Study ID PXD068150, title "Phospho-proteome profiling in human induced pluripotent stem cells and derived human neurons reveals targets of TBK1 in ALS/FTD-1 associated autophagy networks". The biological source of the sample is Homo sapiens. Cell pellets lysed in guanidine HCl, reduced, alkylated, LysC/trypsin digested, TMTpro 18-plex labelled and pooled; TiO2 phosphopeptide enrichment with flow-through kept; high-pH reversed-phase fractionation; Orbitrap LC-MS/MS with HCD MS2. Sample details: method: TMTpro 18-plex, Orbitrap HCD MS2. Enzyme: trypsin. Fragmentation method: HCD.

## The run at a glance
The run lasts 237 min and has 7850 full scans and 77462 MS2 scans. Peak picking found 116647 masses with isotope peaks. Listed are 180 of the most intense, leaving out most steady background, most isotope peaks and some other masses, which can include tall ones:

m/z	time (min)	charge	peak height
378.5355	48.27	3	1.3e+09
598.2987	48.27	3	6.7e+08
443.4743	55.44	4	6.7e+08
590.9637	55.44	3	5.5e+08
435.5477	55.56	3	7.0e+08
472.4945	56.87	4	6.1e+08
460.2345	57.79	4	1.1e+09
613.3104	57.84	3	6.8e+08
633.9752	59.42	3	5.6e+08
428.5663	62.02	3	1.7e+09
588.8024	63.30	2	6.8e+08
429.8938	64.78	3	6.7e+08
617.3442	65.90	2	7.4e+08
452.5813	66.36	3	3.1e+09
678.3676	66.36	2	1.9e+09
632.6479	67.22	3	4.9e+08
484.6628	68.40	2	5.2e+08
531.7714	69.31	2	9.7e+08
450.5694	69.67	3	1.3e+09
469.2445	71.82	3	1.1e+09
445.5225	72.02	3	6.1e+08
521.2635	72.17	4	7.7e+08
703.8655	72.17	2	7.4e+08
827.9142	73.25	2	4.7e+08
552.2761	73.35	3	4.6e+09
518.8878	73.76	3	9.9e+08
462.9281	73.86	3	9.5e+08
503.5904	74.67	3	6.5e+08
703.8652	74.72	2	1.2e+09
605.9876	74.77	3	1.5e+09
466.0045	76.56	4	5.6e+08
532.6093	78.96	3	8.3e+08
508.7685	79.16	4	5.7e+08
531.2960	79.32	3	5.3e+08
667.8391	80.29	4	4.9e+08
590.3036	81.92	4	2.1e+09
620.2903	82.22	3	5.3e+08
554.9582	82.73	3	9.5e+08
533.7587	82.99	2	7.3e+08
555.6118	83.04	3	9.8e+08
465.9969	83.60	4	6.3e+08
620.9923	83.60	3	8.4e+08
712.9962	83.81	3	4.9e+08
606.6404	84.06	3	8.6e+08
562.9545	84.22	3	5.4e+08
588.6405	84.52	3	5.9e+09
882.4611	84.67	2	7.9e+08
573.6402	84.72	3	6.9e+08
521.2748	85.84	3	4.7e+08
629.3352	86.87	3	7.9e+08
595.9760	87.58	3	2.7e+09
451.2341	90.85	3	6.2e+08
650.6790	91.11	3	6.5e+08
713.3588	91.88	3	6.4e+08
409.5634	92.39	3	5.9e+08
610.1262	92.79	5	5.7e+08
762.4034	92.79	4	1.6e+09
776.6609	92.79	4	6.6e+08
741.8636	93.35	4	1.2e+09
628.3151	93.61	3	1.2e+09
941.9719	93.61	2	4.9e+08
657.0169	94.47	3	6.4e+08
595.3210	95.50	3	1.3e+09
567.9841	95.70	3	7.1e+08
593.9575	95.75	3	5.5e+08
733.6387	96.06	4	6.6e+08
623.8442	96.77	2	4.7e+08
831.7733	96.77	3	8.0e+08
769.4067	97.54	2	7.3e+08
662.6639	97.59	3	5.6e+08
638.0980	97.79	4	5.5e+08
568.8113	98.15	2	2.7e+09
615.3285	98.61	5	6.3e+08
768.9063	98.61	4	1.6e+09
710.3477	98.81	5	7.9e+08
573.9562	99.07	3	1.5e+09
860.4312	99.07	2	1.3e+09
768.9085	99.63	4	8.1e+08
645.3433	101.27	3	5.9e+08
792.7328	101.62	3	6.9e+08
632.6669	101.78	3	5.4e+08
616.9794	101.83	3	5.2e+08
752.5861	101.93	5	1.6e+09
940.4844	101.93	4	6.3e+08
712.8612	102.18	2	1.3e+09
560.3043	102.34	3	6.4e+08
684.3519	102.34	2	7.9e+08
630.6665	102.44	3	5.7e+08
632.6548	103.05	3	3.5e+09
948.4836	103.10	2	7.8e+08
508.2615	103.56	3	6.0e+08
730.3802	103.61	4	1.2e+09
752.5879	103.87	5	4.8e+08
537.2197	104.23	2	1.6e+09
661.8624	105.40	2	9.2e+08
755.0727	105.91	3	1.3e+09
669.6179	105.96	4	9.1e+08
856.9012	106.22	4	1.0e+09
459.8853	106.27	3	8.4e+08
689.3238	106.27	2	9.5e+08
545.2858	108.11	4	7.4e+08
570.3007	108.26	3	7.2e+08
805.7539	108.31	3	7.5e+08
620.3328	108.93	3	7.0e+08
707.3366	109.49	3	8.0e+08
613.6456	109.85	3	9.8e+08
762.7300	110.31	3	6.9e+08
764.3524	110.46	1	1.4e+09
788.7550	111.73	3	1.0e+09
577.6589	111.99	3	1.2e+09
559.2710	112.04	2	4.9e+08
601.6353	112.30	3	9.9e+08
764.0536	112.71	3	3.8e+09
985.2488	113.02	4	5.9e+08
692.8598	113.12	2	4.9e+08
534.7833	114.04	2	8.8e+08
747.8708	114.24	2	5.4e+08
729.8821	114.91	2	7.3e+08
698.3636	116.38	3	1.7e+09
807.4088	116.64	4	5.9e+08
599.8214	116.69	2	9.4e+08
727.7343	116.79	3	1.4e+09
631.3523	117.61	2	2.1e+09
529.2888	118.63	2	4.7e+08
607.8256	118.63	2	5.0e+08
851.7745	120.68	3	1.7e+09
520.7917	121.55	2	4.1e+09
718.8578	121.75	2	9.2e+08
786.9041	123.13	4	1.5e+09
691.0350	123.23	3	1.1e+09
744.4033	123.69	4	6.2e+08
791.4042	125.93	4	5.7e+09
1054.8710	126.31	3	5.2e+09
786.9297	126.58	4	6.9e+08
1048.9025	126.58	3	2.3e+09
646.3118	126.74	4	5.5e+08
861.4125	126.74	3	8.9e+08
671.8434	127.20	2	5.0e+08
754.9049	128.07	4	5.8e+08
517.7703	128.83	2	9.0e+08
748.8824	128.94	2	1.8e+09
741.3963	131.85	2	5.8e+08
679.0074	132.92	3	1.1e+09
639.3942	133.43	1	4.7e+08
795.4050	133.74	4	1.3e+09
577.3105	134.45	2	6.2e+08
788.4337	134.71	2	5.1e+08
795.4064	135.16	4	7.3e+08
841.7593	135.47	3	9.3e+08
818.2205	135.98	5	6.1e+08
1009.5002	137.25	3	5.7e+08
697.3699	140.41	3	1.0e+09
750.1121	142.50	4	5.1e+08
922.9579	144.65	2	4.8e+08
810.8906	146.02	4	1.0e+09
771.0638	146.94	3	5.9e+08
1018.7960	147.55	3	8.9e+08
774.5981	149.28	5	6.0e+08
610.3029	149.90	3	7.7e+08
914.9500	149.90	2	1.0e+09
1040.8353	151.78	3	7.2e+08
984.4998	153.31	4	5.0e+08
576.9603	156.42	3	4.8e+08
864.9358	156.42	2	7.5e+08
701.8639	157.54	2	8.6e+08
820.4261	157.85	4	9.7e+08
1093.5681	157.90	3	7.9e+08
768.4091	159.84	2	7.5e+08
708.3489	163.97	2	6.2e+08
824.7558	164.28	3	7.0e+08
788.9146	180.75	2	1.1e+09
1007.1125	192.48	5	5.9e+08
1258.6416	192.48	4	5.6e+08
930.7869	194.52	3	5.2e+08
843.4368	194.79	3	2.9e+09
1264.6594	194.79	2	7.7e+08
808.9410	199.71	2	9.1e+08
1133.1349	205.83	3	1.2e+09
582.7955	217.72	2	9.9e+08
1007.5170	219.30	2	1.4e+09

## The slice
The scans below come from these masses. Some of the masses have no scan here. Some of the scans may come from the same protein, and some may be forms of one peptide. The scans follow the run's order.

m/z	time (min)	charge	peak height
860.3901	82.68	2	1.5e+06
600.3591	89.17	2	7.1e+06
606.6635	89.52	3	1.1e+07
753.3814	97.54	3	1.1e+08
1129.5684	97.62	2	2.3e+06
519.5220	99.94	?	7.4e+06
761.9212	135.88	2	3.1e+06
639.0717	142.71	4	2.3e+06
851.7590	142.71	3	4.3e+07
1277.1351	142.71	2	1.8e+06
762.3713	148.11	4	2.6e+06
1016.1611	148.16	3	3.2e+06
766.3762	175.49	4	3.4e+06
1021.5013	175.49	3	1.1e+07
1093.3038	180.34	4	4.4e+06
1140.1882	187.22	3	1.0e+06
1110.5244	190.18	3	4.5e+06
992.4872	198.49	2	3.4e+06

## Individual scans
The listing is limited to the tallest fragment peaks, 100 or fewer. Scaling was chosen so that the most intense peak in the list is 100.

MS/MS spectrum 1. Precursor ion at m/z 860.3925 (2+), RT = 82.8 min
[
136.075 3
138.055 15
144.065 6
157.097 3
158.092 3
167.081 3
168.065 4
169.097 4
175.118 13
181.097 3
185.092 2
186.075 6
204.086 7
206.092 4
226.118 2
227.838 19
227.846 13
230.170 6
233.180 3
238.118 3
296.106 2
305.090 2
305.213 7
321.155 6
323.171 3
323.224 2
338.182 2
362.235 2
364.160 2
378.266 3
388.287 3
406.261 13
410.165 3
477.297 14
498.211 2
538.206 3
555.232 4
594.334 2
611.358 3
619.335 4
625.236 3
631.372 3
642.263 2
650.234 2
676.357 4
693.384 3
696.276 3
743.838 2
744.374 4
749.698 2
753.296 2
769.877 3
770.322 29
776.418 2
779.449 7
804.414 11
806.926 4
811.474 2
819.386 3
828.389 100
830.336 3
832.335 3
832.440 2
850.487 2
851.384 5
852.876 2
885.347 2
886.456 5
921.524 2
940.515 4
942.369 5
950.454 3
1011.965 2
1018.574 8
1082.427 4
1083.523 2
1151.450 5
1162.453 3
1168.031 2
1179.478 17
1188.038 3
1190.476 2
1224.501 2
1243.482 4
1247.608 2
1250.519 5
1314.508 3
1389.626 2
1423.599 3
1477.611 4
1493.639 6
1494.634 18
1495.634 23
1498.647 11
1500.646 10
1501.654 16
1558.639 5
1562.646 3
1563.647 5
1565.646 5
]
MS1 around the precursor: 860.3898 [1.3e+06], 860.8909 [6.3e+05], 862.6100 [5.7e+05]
Leading candidate: [TMTpro]-TAPGM[Oxidation]GDQSGC[Carbamidomethyl]YR, probability 99%
Source protein: RNA-binding protein 4B (RBM4B, Q9BQ04) (or a close relative)
Marked peaks: Y immonium = 136.075; y1-NH3 = 158.092; y1 = 175.118; internal APG = 226.118; internal SGC[Carbamidomethyl] = 305.090; whole tag = 305.213; y2-NH3 = 321.155; y2 = 338.182; a1 = 378.266; b1 = 406.261; b2 = 477.297; y3 = 498.211; y4-NH3 = 538.206; y4 = 555.232; y5-NH3 = 625.236; b4 = 631.372; y5 = 642.263; y6-NH3 = 753.296; y6 = 770.322; precursor-CH4SO²⁺ = 828.389; precursor-H2O²⁺ = 851.384; y7 = 885.347; b7-CH4SO = 886.456; y8 = 942.369; b7 = 950.454; y10-CH4SO = 1082.427; y11-CH4SO = 1179.478; y11 = 1243.482; y12-CH4SO = 1250.519; y12 = 1314.508

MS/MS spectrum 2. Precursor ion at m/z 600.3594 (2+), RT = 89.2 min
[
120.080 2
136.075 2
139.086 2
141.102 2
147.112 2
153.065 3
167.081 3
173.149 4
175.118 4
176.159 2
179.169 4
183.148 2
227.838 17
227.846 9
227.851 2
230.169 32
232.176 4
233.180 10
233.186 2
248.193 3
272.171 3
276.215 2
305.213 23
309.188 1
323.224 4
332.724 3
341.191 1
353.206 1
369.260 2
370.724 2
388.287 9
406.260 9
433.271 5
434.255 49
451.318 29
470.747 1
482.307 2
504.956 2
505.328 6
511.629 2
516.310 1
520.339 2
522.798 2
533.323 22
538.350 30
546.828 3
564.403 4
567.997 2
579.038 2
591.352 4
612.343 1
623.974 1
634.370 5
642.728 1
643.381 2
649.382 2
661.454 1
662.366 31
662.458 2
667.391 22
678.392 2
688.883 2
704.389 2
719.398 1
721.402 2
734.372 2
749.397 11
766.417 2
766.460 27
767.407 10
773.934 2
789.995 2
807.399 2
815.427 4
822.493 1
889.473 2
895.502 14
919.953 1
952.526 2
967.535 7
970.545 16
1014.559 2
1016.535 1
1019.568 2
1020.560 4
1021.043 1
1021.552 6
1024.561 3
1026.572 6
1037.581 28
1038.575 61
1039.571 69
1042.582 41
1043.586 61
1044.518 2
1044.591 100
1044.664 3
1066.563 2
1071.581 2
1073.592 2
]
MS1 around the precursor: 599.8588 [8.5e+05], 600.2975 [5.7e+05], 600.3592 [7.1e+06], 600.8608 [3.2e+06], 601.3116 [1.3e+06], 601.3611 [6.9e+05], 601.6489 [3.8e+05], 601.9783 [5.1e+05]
Leading candidate: [TMTpro]-EVELHLR, probability 75%
Source protein: Laminin subunit alpha-3 (LAMA3, Q16787), if the peptide is right
Marked peaks: y1 = 175.118; whole tag = 305.213; a1 = 406.260; b1 = 434.255; a2 = 505.328; b2 = 533.323; precursor-H2O²⁺ = 591.352; a3 = 634.370; y5-H2O = 649.382; b3 = 662.366; y5 = 667.391; y6 = 766.460

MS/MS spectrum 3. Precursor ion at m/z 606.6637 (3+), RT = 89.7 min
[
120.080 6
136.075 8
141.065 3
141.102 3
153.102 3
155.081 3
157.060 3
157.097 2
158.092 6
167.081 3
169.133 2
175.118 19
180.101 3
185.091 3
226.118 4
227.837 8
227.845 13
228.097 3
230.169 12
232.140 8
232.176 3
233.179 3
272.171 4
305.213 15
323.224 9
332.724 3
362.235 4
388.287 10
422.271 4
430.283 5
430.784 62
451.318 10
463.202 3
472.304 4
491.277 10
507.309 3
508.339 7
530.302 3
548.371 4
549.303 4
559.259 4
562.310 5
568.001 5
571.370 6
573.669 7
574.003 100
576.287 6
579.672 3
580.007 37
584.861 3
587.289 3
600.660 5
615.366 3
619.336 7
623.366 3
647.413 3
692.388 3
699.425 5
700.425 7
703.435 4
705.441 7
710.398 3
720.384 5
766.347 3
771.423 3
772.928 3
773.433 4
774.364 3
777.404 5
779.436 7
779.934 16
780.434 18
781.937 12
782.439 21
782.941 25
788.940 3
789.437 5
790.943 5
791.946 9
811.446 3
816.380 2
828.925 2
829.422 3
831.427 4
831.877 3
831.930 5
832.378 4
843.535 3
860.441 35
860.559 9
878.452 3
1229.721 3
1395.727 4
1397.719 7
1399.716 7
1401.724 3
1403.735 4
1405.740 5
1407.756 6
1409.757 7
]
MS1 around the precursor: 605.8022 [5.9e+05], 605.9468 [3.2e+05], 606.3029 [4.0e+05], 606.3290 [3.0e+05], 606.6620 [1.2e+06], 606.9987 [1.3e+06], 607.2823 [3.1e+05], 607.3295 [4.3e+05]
Leading candidate: [TMTpro]-GEAGTGT[Phospho]PVK[TMTpro]GR, probability 99%
Source protein: 5-oxoprolinase (OPLAH, O14841)
Marked peaks: y1-NH3 = 158.092; y1 = 175.118; y2 = 232.140; whole tag = 305.213; y3²⁺ = 332.724; b1 = 362.235; y5-NH3²⁺ = 422.271; y5²⁺ = 430.784; y6-H3PO4²⁺ = 472.304; b2 = 491.277; b3 = 562.310; precursor-H3PO4³⁺ = 574.003; precursor-H2O³⁺ = 600.660; y10-H3PO4²⁺ = 615.366; b4 = 619.336; y3-NH3 = 647.413; a5 = 692.388; b5 = 720.384; b6 = 777.404; y5-NH3 = 843.535; b7-H3PO4 = 860.441; y5 = 860.559; y10-H3PO4 = 1229.721

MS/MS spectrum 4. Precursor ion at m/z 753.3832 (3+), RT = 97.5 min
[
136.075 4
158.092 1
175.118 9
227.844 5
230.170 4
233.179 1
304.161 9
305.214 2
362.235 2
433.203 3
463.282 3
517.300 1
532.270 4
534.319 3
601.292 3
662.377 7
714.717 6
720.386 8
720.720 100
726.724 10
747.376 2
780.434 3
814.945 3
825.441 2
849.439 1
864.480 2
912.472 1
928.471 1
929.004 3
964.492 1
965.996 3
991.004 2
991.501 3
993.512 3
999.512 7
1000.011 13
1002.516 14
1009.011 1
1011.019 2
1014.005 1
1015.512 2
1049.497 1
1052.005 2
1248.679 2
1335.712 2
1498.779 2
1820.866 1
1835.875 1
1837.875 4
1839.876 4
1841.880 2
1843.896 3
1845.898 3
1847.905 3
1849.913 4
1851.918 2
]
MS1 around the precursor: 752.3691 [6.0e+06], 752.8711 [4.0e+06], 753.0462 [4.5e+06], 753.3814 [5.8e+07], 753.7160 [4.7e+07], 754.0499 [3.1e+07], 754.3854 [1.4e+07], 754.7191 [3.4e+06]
Leading candidate: [TMTpro]-GTAQYSSQK[TMTpro]S[Phospho]VEER, probability 99%
Source protein: Plakophilin-2 (PKP2, Q99959)
Marked peaks: Y immonium = 136.075; y1-NH3 = 158.092; y1 = 175.118; y2 = 304.161; whole tag = 305.214; b1 = 362.235; y3 = 433.203; b2 = 463.282; y6-H3PO4²⁺ = 517.300; y4 = 532.270; b3 = 534.319; y5-H3PO4 = 601.292; b4 = 662.377; precursor-H3PO4³⁺ = 720.720; precursor-H2O³⁺ = 747.376; b9²⁺ = 780.434; b10-H3PO4²⁺ = 814.945; b5 = 825.441; y12-H3PO4²⁺ = 849.439; b11-H3PO4²⁺ = 864.480; b6 = 912.472; b12-H3PO4²⁺ = 929.004; b7 = 999.512; y8-H3PO4 = 1248.679; y9-H3PO4 = 1335.712; y10-H3PO4 = 1498.779

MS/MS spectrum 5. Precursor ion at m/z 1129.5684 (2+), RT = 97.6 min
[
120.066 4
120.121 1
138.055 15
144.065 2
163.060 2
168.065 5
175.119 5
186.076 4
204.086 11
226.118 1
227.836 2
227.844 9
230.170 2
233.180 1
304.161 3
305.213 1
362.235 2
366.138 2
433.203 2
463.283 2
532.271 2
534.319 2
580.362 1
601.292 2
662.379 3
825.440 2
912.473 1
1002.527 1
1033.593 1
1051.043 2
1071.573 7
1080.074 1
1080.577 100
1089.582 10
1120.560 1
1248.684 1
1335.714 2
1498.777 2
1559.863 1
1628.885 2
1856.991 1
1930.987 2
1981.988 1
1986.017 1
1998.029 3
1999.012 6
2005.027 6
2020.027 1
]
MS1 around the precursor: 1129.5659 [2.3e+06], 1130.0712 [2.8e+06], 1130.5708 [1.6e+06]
Same neutral mass as scan 4, in a different charge state and at about the same time. Shared peaks include that scan's b3, b4, b5, b6, y1, y2, y3 and y4.
Leading candidate: [TMTpro]-GTAQYSSQK[TMTpro]S[Phospho]VEER, probability 99%
Source protein: Plakophilin-2 (PKP2, Q99959)
Marked peaks: y1 = 175.119; y2 = 304.161; whole tag = 305.213; b1 = 362.235; y3 = 433.203; b2 = 463.283; y4 = 532.271; b3 = 534.319; y5-H3PO4 = 601.292; b4 = 662.379; b5 = 825.440; b6 = 912.473; y6-H3PO4 = 1033.593; precursor-H3PO4²⁺ = 1080.577; precursor-H2O²⁺ = 1120.560; y8-H3PO4 = 1248.684; y9-H3PO4 = 1335.714; y10-H3PO4 = 1498.777; b9 = 1559.863; b10-H3PO4 = 1628.885; b12-H3PO4 = 1856.991

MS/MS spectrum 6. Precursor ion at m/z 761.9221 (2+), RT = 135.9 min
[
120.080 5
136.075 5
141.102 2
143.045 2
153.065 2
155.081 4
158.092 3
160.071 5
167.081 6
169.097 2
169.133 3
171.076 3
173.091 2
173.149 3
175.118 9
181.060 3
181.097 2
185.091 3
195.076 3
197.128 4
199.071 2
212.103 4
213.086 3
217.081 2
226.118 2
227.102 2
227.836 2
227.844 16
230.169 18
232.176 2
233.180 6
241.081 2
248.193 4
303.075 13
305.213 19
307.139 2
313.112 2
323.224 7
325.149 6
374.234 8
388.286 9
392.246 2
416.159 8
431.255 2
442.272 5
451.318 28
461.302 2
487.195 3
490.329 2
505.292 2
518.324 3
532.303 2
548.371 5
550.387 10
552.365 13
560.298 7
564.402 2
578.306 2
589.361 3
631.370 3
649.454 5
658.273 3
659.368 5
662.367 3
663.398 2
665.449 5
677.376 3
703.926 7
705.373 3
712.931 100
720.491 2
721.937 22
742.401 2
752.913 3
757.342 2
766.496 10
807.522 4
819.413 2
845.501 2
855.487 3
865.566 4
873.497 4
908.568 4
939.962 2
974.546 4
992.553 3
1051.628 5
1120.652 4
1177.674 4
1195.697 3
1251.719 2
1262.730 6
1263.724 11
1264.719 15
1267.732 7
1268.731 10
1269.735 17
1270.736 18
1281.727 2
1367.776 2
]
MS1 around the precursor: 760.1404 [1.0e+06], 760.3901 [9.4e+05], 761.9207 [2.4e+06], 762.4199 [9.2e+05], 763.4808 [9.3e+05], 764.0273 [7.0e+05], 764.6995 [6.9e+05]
Leading candidate: [TMTpro]-S[Phospho]GEVTLTK[TMTpro], probability 99%
Source protein: Histone-lysine N-methyltransferase EHMT2 (EHMT2, Q96KQ7)
Marked peaks: whole tag = 305.213; b2-H3PO4 = 431.255; y1 = 451.318; y2 = 552.365; b3-H3PO4 = 560.298; b3 = 658.273; b4-H3PO4 = 659.368; y3 = 665.449; precursor-H3PO4²⁺ = 712.931; precursor-H2O²⁺ = 752.913; b4 = 757.342; y4 = 766.496; y5 = 865.566; b6-H3PO4 = 873.497; b7-H3PO4 = 974.546; y7 = 1051.628

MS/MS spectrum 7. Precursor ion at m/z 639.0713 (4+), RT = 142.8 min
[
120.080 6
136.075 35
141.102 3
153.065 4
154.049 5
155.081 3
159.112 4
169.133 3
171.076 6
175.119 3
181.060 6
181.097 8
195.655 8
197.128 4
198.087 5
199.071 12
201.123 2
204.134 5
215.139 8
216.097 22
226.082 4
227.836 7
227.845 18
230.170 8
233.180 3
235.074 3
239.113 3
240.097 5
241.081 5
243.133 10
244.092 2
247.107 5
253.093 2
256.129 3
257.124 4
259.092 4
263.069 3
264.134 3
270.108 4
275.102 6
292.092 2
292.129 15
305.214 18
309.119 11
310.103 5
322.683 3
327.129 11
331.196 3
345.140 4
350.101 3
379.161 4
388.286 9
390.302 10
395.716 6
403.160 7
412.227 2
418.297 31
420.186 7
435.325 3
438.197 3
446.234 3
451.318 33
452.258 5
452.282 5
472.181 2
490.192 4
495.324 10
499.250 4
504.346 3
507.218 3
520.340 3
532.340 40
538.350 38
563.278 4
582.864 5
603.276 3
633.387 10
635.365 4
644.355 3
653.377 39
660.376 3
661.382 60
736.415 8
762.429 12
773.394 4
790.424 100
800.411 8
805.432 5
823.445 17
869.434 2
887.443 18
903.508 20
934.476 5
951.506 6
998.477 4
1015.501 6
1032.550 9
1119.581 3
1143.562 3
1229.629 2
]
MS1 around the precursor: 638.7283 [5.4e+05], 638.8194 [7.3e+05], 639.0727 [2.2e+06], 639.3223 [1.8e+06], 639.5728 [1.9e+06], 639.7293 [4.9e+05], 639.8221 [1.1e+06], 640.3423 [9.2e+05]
Leading candidate: [TMTpro]-INEELESQYQQSM[Oxidation]DSK[TMTpro], probability 99%
Source protein: Small acidic protein (SMAP, O00193)
Marked peaks: Y immonium = 136.075; internal SQ-H2O = 198.087; internal EL-CO = 215.139; internal SQ = 216.097; internal NE-H2O = 226.082; internal SM[Oxidation] = 235.074; internal EE-H2O = 241.081; internal EL = 243.133; internal NE = 244.092; internal QQ = 257.124; internal EE = 259.092; internal M[Oxidation]D = 263.069; internal QY-CO = 264.134; internal QY = 292.129; whole tag = 305.214; internal ESQ-H2O = 327.129; internal ESQ = 345.140; internal SM[Oxidation]D = 350.101; internal SQY = 379.161; a1 = 390.302; b1 = 418.297; internal QYQ = 420.186; y1 = 451.318; y6-H2O²⁺ = 499.250; a2 = 504.346; internal SQYQ = 507.218; y2-H2O = 520.340; b2 = 532.340; y2 = 538.350; y7-H2O²⁺ = 563.278; a3 = 633.387; y3-H2O = 635.365; b3-NH3 = 644.355; y3 = 653.377; b3 = 661.382; y4-CH4SO = 736.415; a4 = 762.429; b4-NH3 = 773.394; b4 = 790.424; y4 = 800.411; y5-CH4SO = 823.445; y5-H2O = 869.434; y5 = 887.443; b5 = 903.508; y6-CH4SO = 951.506; y6-NH3 = 998.477; y6 = 1015.501; b6 = 1032.550; b7 = 1119.581; y7 = 1143.562; b8-H2O = 1229.629

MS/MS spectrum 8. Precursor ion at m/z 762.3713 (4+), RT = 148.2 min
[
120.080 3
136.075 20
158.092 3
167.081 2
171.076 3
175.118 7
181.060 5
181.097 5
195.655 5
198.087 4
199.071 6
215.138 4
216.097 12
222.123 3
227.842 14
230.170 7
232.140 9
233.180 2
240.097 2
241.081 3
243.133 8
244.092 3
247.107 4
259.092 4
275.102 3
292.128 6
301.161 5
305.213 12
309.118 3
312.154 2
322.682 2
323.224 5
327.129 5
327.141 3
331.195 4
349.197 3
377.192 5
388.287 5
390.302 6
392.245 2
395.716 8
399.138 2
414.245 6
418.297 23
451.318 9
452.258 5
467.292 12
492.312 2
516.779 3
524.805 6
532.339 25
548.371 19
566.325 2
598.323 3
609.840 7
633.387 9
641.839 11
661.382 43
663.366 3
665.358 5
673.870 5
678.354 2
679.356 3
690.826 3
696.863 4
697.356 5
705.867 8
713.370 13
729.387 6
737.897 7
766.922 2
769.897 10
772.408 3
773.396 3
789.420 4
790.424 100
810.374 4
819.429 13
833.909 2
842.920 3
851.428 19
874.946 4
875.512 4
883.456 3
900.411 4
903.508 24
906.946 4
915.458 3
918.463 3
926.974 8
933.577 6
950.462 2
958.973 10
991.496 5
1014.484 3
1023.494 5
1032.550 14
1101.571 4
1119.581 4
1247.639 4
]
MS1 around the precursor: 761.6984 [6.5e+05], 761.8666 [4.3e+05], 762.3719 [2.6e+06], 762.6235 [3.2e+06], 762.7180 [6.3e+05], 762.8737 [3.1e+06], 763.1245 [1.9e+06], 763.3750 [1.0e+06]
Relative to scan 7, the neutral mass is about 493.20 Da heavier. The peaks in common include that scan's b1, b2, b3, b4, b5, b6 and b7.
Leading candidate: [TMTpro]-INEELESQYQQSM[Oxidation]DSK[TMTpro]LS[Phospho]GR, probability 98%
Source protein: Small acidic protein (SMAP, O00193)
Marked peaks: Y immonium = 136.075; y1-NH3 = 158.092; y1 = 175.118; internal SQ-H2O = 198.087; internal EL-CO = 215.138; internal SQ = 216.097; y2 = 232.140; internal EE-H2O = 241.081; internal EL = 243.133; internal NE = 244.092; internal EE = 259.092; internal QY = 292.128; y3-H3PO4 = 301.161; whole tag = 305.213; a1 = 390.302; y3 = 399.138; y4-H3PO4 = 414.245; b1 = 418.297; y6-H3PO4²⁺ = 467.292; y7-H3PO4²⁺ = 524.805; b2 = 532.339; y8-H3PO4²⁺ = 598.323; a3 = 633.387; y9-H3PO4²⁺ = 641.839; b3 = 661.382; y9²⁺ = 690.826; y10-H3PO4²⁺ = 705.867; y11-H3PO4²⁺ = 769.897; b4-H2O = 772.408; b4-NH3 = 773.396; b4 = 790.424; y11-NH3²⁺ = 810.374; y12-H3PO4²⁺ = 851.428; a5 = 875.512; y12²⁺ = 900.411; b5 = 903.508; y13-H3PO4²⁺ = 915.458; y6-H3PO4 = 933.577; y14-H3PO4²⁺ = 958.973; y15-H3PO4²⁺ = 1023.494; b6 = 1032.550; b7-H2O = 1101.571; b7 = 1119.581; b8 = 1247.639

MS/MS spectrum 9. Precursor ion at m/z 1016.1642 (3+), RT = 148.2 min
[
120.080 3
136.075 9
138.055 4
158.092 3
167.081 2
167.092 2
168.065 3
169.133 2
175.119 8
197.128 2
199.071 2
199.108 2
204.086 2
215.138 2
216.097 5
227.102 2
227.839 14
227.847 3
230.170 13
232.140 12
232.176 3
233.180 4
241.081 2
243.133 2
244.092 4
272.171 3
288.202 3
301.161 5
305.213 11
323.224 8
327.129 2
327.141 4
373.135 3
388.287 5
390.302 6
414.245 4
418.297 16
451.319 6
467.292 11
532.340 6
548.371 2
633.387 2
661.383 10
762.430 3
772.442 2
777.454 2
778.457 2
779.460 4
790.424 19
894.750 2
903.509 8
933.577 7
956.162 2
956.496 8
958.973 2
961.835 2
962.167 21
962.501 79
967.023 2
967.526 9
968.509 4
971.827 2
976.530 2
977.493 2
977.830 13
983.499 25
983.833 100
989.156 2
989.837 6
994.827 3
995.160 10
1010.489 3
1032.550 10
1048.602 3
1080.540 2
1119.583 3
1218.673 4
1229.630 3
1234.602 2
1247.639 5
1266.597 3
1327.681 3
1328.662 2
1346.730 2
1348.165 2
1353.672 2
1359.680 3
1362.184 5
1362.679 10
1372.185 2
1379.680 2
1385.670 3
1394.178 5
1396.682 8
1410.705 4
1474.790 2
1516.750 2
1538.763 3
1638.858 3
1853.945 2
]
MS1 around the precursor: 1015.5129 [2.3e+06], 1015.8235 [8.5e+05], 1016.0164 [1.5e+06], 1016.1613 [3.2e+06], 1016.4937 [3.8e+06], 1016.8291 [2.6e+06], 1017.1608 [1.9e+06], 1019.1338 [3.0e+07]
The same neutral mass as scan 8, in a different charge state and at about the same time. Recurring here: that scan's b3, b4, b5, b6, b7, b8, y1 and y2.
Leading candidate: [TMTpro]-INEELESQYQQSM[Oxidation]DSK[TMTpro]LS[Phospho]GR, probability 98%
Source protein: Small acidic protein (SMAP, O00193)
Marked peaks: Y immonium = 136.075; y1-NH3 = 158.092; y1 = 175.119; y2 = 232.140; y3-H3PO4 = 301.161; whole tag = 305.213; internal NEE = 373.135; a1 = 390.302; y4-H3PO4 = 414.245; b1 = 418.297; y6-H3PO4²⁺ = 467.292; b2 = 532.340; a3 = 633.387; b3 = 661.383; a4 = 762.430; b4 = 790.424; b5 = 903.509; y6-H3PO4 = 933.577; y14-H3PO4²⁺ = 958.973; precursor-H3PO4³⁺ = 983.499; precursor-CH4SO³⁺ = 994.827; precursor-NH3³⁺ = 1010.489; b6 = 1032.550; y7-H3PO4 = 1048.602; b7 = 1119.583; b8-H2O = 1229.630; b8 = 1247.639; b9 = 1410.705; b10 = 1538.763

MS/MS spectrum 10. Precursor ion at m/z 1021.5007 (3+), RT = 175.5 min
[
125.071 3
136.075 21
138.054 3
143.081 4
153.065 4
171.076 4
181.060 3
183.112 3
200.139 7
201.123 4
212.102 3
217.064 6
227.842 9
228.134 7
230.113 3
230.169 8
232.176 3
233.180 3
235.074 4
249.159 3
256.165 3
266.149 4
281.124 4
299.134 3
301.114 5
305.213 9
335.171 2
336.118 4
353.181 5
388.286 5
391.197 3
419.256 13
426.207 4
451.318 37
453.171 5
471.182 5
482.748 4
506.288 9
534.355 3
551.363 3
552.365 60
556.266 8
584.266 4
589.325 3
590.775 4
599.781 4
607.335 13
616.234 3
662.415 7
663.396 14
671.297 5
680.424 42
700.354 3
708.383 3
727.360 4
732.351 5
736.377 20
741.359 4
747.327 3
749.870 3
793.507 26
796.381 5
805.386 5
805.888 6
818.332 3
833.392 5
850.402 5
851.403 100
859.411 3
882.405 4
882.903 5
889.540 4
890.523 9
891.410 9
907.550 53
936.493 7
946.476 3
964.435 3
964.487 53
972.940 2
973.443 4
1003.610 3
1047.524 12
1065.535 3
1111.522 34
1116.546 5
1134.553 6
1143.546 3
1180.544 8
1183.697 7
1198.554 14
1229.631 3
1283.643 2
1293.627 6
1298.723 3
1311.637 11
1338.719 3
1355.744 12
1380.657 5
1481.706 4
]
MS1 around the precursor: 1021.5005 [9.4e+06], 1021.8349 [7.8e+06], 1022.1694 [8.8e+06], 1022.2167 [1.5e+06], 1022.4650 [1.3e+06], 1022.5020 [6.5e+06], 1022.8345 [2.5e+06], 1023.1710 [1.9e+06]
Leading candidate: [TMTpro]-NSTEDIM[Oxidation]SLS[Phospho]TQGDYINLQTK[TMTpro], probability 80%; else [TMTpro]-NSTEDIM[Oxidation]SLST[Phospho]QGDYINLQTK[TMTpro], probability 15%
Source protein: Ras-related protein Rab-7L1 (RAB29, O14966)
Marked peaks, assuming the first: Y immonium = 136.075; internal SL-H2O = 183.112; internal IN-CO = 200.139; internal SL = 201.123; internal TQ-H2O = 212.102; internal M[Oxidation]S-H2O = 217.064; internal IN = 228.134; internal TQ = 230.113; internal M[Oxidation]S = 235.074; internal QGD = 301.114; whole tag = 305.213; internal GDY = 336.118; internal YIN = 391.197; b1 = 419.256; y1 = 451.318; b2 = 506.288; y2-H2O = 534.355; y2 = 552.365; b3-H2O = 589.325; b3 = 607.335; y3-H2O = 662.415; y3-NH3 = 663.396; y3 = 680.424; a4 = 708.383; b4 = 736.377; y4 = 793.507; b5-H2O = 833.392; b5 = 851.403; y5-H2O = 889.540; y5-NH3 = 890.523; y5 = 907.550; a6 = 936.493; b6-H2O = 946.476; b6 = 964.487; y6-NH3 = 1003.610; b7-CH4SO = 1047.524; b7 = 1111.522; b8-CH4SO = 1134.553; b8-H2O = 1180.544; y7 = 1183.697; b8 = 1198.554; a9 = 1283.643; b9-H2O = 1293.627; y8 = 1298.723; b9 = 1311.637; y9-NH3 = 1338.719; y9 = 1355.744; b10-H3PO4 = 1380.657; b11-H3PO4 = 1481.706

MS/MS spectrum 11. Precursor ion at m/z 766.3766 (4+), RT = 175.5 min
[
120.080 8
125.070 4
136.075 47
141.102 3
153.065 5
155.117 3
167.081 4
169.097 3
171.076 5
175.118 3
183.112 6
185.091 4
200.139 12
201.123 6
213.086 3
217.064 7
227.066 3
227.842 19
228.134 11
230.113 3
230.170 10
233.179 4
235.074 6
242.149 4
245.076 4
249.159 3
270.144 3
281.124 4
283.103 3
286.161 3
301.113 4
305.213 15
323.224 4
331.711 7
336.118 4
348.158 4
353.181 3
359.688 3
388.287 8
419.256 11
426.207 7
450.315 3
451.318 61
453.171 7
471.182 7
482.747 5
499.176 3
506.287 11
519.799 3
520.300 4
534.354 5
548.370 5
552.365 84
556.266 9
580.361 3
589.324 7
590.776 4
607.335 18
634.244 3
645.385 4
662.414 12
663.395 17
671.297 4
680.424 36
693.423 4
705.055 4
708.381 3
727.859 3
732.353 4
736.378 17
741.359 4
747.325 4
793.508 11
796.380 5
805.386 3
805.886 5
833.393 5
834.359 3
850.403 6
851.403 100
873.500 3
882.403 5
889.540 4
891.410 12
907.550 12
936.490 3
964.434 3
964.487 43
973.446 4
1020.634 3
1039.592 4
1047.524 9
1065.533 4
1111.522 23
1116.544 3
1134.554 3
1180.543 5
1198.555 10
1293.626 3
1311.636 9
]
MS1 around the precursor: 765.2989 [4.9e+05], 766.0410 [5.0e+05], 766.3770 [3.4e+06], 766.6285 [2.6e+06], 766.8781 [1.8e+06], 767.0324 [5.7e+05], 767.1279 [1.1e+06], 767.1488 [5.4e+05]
Leading candidate: [TMTpro]-NSTEDIM[Oxidation]SLS[Phospho]TQGDYINLQTK[TMTpro], probability 60%; else [TMTpro]-NSTEDIM[Oxidation]SLST[Phospho]QGDYINLQTK[TMTpro], probability 35%
Source protein: Ras-related protein Rab-7L1 (RAB29, O14966)
Marked peaks, assuming the first: Y immonium = 136.075; internal SL-H2O = 183.112; internal IN-CO = 200.139; internal SL = 201.123; internal M[Oxidation]S-H2O = 217.064; internal ED-H2O = 227.066; internal IN = 228.134; internal TQ = 230.113; internal M[Oxidation]S = 235.074; internal LQ = 242.149; internal ED = 245.076; internal QGD = 301.113; whole tag = 305.213; y3-H2O²⁺ = 331.711; internal GDY = 336.118; internal IM[Oxidation]S = 348.158; b1 = 419.256; y1 = 451.318; b2 = 506.287; y2-H2O = 534.354; y2 = 552.365; b3-H2O = 589.324; b3 = 607.335; y3-H2O = 662.414; y3-NH3 = 663.395; y3 = 680.424; a4 = 708.381; b4 = 736.378; y4 = 793.508; b5-H2O = 833.393; b5 = 851.403; y5-H2O = 889.540; y5 = 907.550; a6 = 936.490; b6 = 964.487; y6 = 1020.634; b7-CH4SO = 1047.524; b7 = 1111.522; b8-CH4SO = 1134.554; b8-H2O = 1180.543; b8 = 1198.555; b9-H2O = 1293.626; b9 = 1311.636

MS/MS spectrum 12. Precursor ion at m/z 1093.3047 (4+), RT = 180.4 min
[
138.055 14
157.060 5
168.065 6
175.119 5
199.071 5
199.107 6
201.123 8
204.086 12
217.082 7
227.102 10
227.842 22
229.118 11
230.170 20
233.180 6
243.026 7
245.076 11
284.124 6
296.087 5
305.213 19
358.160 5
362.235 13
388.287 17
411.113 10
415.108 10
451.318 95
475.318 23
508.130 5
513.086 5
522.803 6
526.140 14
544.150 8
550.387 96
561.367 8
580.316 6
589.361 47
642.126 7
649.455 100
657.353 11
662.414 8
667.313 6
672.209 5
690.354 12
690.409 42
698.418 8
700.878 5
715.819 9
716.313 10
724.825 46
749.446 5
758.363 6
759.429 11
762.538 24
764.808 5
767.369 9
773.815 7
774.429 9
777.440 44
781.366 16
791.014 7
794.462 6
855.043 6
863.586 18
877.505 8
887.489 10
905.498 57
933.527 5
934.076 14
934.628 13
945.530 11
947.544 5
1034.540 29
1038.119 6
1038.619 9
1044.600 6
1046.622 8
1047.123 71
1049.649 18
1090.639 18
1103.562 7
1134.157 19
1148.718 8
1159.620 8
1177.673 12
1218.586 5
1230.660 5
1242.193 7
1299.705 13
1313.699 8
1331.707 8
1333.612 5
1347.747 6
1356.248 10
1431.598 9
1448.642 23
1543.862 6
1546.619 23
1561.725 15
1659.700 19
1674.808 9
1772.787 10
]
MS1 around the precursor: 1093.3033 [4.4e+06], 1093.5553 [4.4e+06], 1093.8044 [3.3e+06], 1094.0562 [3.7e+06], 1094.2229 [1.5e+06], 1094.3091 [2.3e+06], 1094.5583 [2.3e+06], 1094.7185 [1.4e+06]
Leading candidate: [TMTpro]-GLNTSQES[Phospho]DDDILDESSSPEGTQK[TMTpro]VDATIVVK[TMTpro], probability 99%
Source protein: Rho guanine nucleotide exchange factor 16 (ARHGEF16, Q5VV41)
Marked peaks: internal ES-H2O = 199.071; internal PE-CO = 199.107; internal DI-CO = 201.123; internal ES = 217.082; internal PE = 227.102; internal DI = 229.118; internal DE = 245.076; internal PEG = 284.124; whole tag = 305.213; internal LDE = 358.160; b1 = 362.235; y1 = 451.318; b2 = 475.318; internal S[Phospho]DDD = 513.086; y2 = 550.387; a3 = 561.367; b3 = 589.361; y3 = 649.455; a4 = 662.414; b4 = 690.409; y14³⁺ = 698.418; a5 = 749.446; b5-H2O = 759.429; y4 = 762.538; b5 = 777.440; y9²⁺ = 791.014; y10²⁺ = 855.043; y5 = 863.586; a6 = 877.505; b6-H2O = 887.489; b6 = 905.498; y12²⁺ = 934.076; y6 = 934.628; internal PEGTQK[TMTpro] = 945.530; b7 = 1034.540; y14-H2O²⁺ = 1038.119; y14-NH3²⁺ = 1038.619; y14²⁺ = 1047.123; y7 = 1049.649; y15²⁺ = 1090.639; b8-H3PO4 = 1103.562; y16²⁺ = 1134.157; y8 = 1148.718; y17²⁺ = 1177.673; b9-H3PO4 = 1218.586; y18²⁺ = 1242.193; y19²⁺ = 1299.705; b10-H3PO4 = 1333.612; y20²⁺ = 1356.248; b10 = 1431.598; b11-H3PO4 = 1448.642; b11 = 1546.619; b12-H3PO4 = 1561.725; b12 = 1659.700; b13-H3PO4 = 1674.808; b13 = 1772.787

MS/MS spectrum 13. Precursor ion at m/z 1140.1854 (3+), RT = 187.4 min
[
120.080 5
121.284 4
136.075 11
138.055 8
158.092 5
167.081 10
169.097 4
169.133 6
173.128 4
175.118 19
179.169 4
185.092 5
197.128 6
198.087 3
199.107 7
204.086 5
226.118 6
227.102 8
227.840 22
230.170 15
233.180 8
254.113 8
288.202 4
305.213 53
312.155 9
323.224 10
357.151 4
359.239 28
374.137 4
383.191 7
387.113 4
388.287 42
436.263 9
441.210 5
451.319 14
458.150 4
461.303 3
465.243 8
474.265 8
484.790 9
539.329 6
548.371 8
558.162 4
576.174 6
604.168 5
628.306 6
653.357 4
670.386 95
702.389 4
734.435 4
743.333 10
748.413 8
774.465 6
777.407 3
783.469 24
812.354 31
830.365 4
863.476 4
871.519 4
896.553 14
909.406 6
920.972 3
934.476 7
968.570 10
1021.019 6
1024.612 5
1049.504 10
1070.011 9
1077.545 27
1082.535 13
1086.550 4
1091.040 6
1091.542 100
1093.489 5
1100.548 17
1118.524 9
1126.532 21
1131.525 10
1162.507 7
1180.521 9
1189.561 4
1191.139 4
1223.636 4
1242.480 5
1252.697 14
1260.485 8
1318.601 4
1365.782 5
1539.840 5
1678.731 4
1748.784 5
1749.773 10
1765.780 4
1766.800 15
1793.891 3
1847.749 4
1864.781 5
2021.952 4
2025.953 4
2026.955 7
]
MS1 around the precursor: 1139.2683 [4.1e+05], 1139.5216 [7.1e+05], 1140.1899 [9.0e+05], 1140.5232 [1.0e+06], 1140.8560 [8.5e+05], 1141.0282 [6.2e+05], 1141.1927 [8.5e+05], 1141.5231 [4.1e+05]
Leading candidate: [TMTpro]-C[Carbamidomethyl]YDS[Phospho]PPSSPEM[Oxidation]NNSSINNQLLPVDAIR, probability 40%; else [TMTpro]-C[Carbamidomethyl]YDSPPSS[Phospho]PEM[Oxidation]NNSSINNQLLPVDAIR, probability 30%; else [TMTpro]-C[Carbamidomethyl]YDSPPS[Phospho]SPEM[Oxidation]NNSSINNQLLPVDAIR, probability 20%
Source protein: Protein PALS2 (PALS2, Q9NZW5)
Marked peaks, assuming the first: Y immonium = 136.075; y1-NH3 = 158.092; y1 = 175.118; y2 = 288.202; whole tag = 305.213; internal PVD = 312.155; internal NNQ = 357.151; y3 = 359.239; internal PEM[Oxidation] = 374.137; internal PVDA = 383.191; b1 = 465.243; y4 = 474.265; b2 = 628.306; y6-NH3 = 653.357; y6 = 670.386; b3 = 743.333; y7 = 783.469; b4-H3PO4 = 812.354; y8 = 896.553; b5-H3PO4 = 909.406; y9 = 1024.612; b7-H3PO4 = 1093.489; b8-H3PO4 = 1180.521; y11 = 1252.697; b8-H2O = 1260.485; y12 = 1365.782; y14 = 1539.840

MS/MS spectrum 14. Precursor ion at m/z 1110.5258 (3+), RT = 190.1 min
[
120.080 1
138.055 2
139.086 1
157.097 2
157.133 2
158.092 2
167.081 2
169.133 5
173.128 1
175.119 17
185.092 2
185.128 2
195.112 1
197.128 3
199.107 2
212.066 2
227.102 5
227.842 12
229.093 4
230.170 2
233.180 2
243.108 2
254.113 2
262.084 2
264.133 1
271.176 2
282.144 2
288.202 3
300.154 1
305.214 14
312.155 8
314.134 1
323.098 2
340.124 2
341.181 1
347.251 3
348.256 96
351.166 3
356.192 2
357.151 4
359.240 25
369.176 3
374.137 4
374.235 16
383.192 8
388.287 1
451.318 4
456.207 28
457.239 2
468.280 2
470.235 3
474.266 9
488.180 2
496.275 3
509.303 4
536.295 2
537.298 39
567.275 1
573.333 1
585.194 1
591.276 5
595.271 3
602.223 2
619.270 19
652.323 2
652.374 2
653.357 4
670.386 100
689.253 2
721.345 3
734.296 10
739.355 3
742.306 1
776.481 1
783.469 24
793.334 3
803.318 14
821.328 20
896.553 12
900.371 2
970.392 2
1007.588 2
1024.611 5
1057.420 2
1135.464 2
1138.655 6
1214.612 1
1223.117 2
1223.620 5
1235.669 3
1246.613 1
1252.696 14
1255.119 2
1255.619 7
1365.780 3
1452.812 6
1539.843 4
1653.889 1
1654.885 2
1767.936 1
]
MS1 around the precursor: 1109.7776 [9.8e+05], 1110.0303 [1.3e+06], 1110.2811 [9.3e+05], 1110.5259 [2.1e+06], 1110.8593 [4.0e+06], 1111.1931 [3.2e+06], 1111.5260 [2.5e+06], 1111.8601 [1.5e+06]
Leading candidate: [TMTpro]-C[Trioxidation]YDSPPSSPEM[Oxidation]NNSSINNQLLPVDAIR, probability 90%
Source protein: Protein PALS2 (PALS2, Q9NZW5)
Marked peaks: internal SP-CO = 157.097; internal AI-CO = 157.133; y1-NH3 = 158.092; internal SP-H2O = 167.081; internal PV-CO = 169.133; y1 = 175.119; internal SP = 185.092; internal AI = 185.128; internal PP = 195.112; internal PV = 197.128; internal PE-CO = 199.107; internal PE = 227.102; internal NN = 229.093; internal NQ = 243.108; internal M[Oxidation]N = 262.084; internal SPP-H2O = 264.133; y2-NH3 = 271.176; internal SPP = 282.144; y2 = 288.202; internal DAI = 300.154; whole tag = 305.214; internal PVD = 312.155; internal SPE = 314.134; internal NQL = 356.192; internal NNQ = 357.151; y3 = 359.240; internal SPPS = 369.176; internal PEM[Oxidation] = 374.137; internal PVDA = 383.192; b1 = 456.207; y4-NH3 = 457.239; internal INNQ = 470.235; y4 = 474.266; internal PEM[Oxidation]N = 488.180; internal PVDAI = 496.275; y5 = 573.333; a2 = 591.276; internal PPSSPE = 595.271; internal PEM[Oxidation]NN = 602.223; b2 = 619.270; y6-H2O = 652.374; y6-NH3 = 653.357; y6 = 670.386; internal PEM[Oxidation]NNS = 689.253; b3 = 734.296; y7 = 783.469; a4 = 793.334; b4-H2O = 803.318; b4 = 821.328; y8 = 896.553; b5-H2O = 900.371; y9-NH3 = 1007.588; y9 = 1024.611; y10 = 1138.655; y23-CH4SO²⁺ = 1223.117; y23-CH4SO²⁺ M+1 = 1223.620; y11-NH3 = 1235.669; y23-NH3²⁺ = 1246.613; y11 = 1252.696; y23²⁺ = 1255.119; y12 = 1365.780; y13 = 1452.812; y14 = 1539.843; y15 = 1653.889; y15 M+1 = 1654.885; y16 = 1767.936

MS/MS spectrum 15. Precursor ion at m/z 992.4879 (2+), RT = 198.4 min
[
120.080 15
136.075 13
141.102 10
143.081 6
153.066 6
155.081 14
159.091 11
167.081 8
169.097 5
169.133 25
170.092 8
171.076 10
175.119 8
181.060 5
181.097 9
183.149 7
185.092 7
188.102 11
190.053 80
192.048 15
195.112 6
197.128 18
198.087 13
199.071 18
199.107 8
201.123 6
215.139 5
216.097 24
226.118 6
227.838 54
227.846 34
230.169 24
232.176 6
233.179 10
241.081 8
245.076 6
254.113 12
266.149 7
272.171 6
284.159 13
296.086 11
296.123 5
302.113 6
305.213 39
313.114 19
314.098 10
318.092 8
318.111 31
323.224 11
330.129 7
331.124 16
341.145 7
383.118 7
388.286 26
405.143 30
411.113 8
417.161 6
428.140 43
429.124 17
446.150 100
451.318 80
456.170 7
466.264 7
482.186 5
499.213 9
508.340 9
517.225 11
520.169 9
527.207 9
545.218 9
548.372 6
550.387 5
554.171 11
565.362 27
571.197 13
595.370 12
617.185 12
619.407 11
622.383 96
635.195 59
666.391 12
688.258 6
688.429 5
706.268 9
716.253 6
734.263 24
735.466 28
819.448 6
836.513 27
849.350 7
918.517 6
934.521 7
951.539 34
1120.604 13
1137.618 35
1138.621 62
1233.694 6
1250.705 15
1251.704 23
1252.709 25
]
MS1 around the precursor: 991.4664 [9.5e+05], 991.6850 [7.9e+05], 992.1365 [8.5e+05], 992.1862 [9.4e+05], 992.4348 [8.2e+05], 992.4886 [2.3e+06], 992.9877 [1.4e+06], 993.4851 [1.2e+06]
Leading candidate: [Acetyl]-M[Oxidation]QSDDVIWDTLGNK[TMTpro], probability 99%
Source protein: Protein MAK16 homolog (MAK16, Q9BXY0)
Marked peaks: W immonium = 159.091; b1 = 190.053; b2-CH4SO = 254.113; whole tag = 305.213; internal QSD-H2O = 313.114; internal SDD = 318.092; b2 = 318.111; internal DDV = 330.129; internal QSD = 331.124; b3-CH4SO = 341.145; b3 = 405.143; internal SDDV = 417.161; internal QSDD = 446.150; y1 = 451.318; b4-CH4SO = 456.170; b4 = 520.169; y2 = 565.362; b5-CH4SO = 571.197; b5-H2O = 617.185; y3 = 622.383; b5 = 635.195; a6 = 706.268; b6-H2O = 716.253; b6 = 734.263; y4 = 735.466; y5 = 836.513; y6-NH3 = 934.521; y6 = 951.539; y7 = 1137.618; y8 = 1250.705; y8 M+1 = 1251.704; y8 M+2 = 1252.709

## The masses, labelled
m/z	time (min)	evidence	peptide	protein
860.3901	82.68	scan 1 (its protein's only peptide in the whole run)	[TMTpro]-TAPGM[Oxidation]GDQSGC[Carbamidomethyl]YR	RBM4B (or a close relative) (rests on one peptide)
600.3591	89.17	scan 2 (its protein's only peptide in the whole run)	[TMTpro]-EVELHLR (uncertain)	LAMA3, if the peptide is right (rests on one peptide)
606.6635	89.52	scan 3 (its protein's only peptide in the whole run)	[TMTpro]-GEAGTGT[Phospho]PVK[TMTpro]GR	OPLAH (rests on one peptide)
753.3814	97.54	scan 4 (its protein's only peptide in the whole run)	[TMTpro]-GTAQYSSQK[TMTpro]S[Phospho]VEER	PKP2 (rests on one peptide)
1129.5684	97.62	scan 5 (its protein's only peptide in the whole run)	[TMTpro]-GTAQYSSQK[TMTpro]S[Phospho]VEER	PKP2 (rests on one peptide)
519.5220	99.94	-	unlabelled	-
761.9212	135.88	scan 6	[TMTpro]-S[Phospho]GEVTLTK[TMTpro]	EHMT2
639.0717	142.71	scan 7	[TMTpro]-INEELESQYQQSM[Oxidation]DSK[TMTpro]	SMAP
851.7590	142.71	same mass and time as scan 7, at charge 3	[TMTpro]-INEELESQYQQSM[Oxidation]DSK[TMTpro]	SMAP
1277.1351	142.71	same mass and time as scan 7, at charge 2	[TMTpro]-INEELESQYQQSM[Oxidation]DSK[TMTpro]	SMAP
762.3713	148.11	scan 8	[TMTpro]-INEELESQYQQSM[Oxidation]DSK[TMTpro]LS[Phospho]GR	SMAP
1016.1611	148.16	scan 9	[TMTpro]-INEELESQYQQSM[Oxidation]DSK[TMTpro]LS[Phospho]GR	SMAP
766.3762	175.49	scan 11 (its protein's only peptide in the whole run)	[TMTpro]-NSTEDIM[Oxidation]SLS[Phospho]TQGDYINLQTK[TMTpro] (site uncertain)	RAB29 (rests on one peptide)
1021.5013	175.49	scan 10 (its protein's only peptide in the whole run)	[TMTpro]-NSTEDIM[Oxidation]SLS[Phospho]TQGDYINLQTK[TMTpro] (site uncertain)	RAB29 (rests on one peptide)
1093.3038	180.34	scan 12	[TMTpro]-GLNTSQES[Phospho]DDDILDESSSPEGTQK[TMTpro]VDATIVVK[TMTpro]	ARHGEF16
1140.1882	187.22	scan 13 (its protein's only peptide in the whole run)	[TMTpro]-C[Carbamidomethyl]YDS[Phospho]PPSSPEM[Oxidation]NNSSINNQLLPVDAIR (site uncertain)	PALS2 (rests on one peptide)
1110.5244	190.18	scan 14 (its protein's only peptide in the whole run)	[TMTpro]-C[Trioxidation]YDSPPSSPEM[Oxidation]NNSSINNQLLPVDAIR	PALS2 (rests on one peptide)
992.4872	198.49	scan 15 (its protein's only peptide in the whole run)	[Acetyl]-M[Oxidation]QSDDVIWDTLGNK[TMTpro]	MAK16 (rests on one peptide)

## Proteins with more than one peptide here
- Scans 7, 8 and 9: 2 peptides of Small acidic protein (SMAP, O00193). These scans cover residues 76-95 of its 183 residues.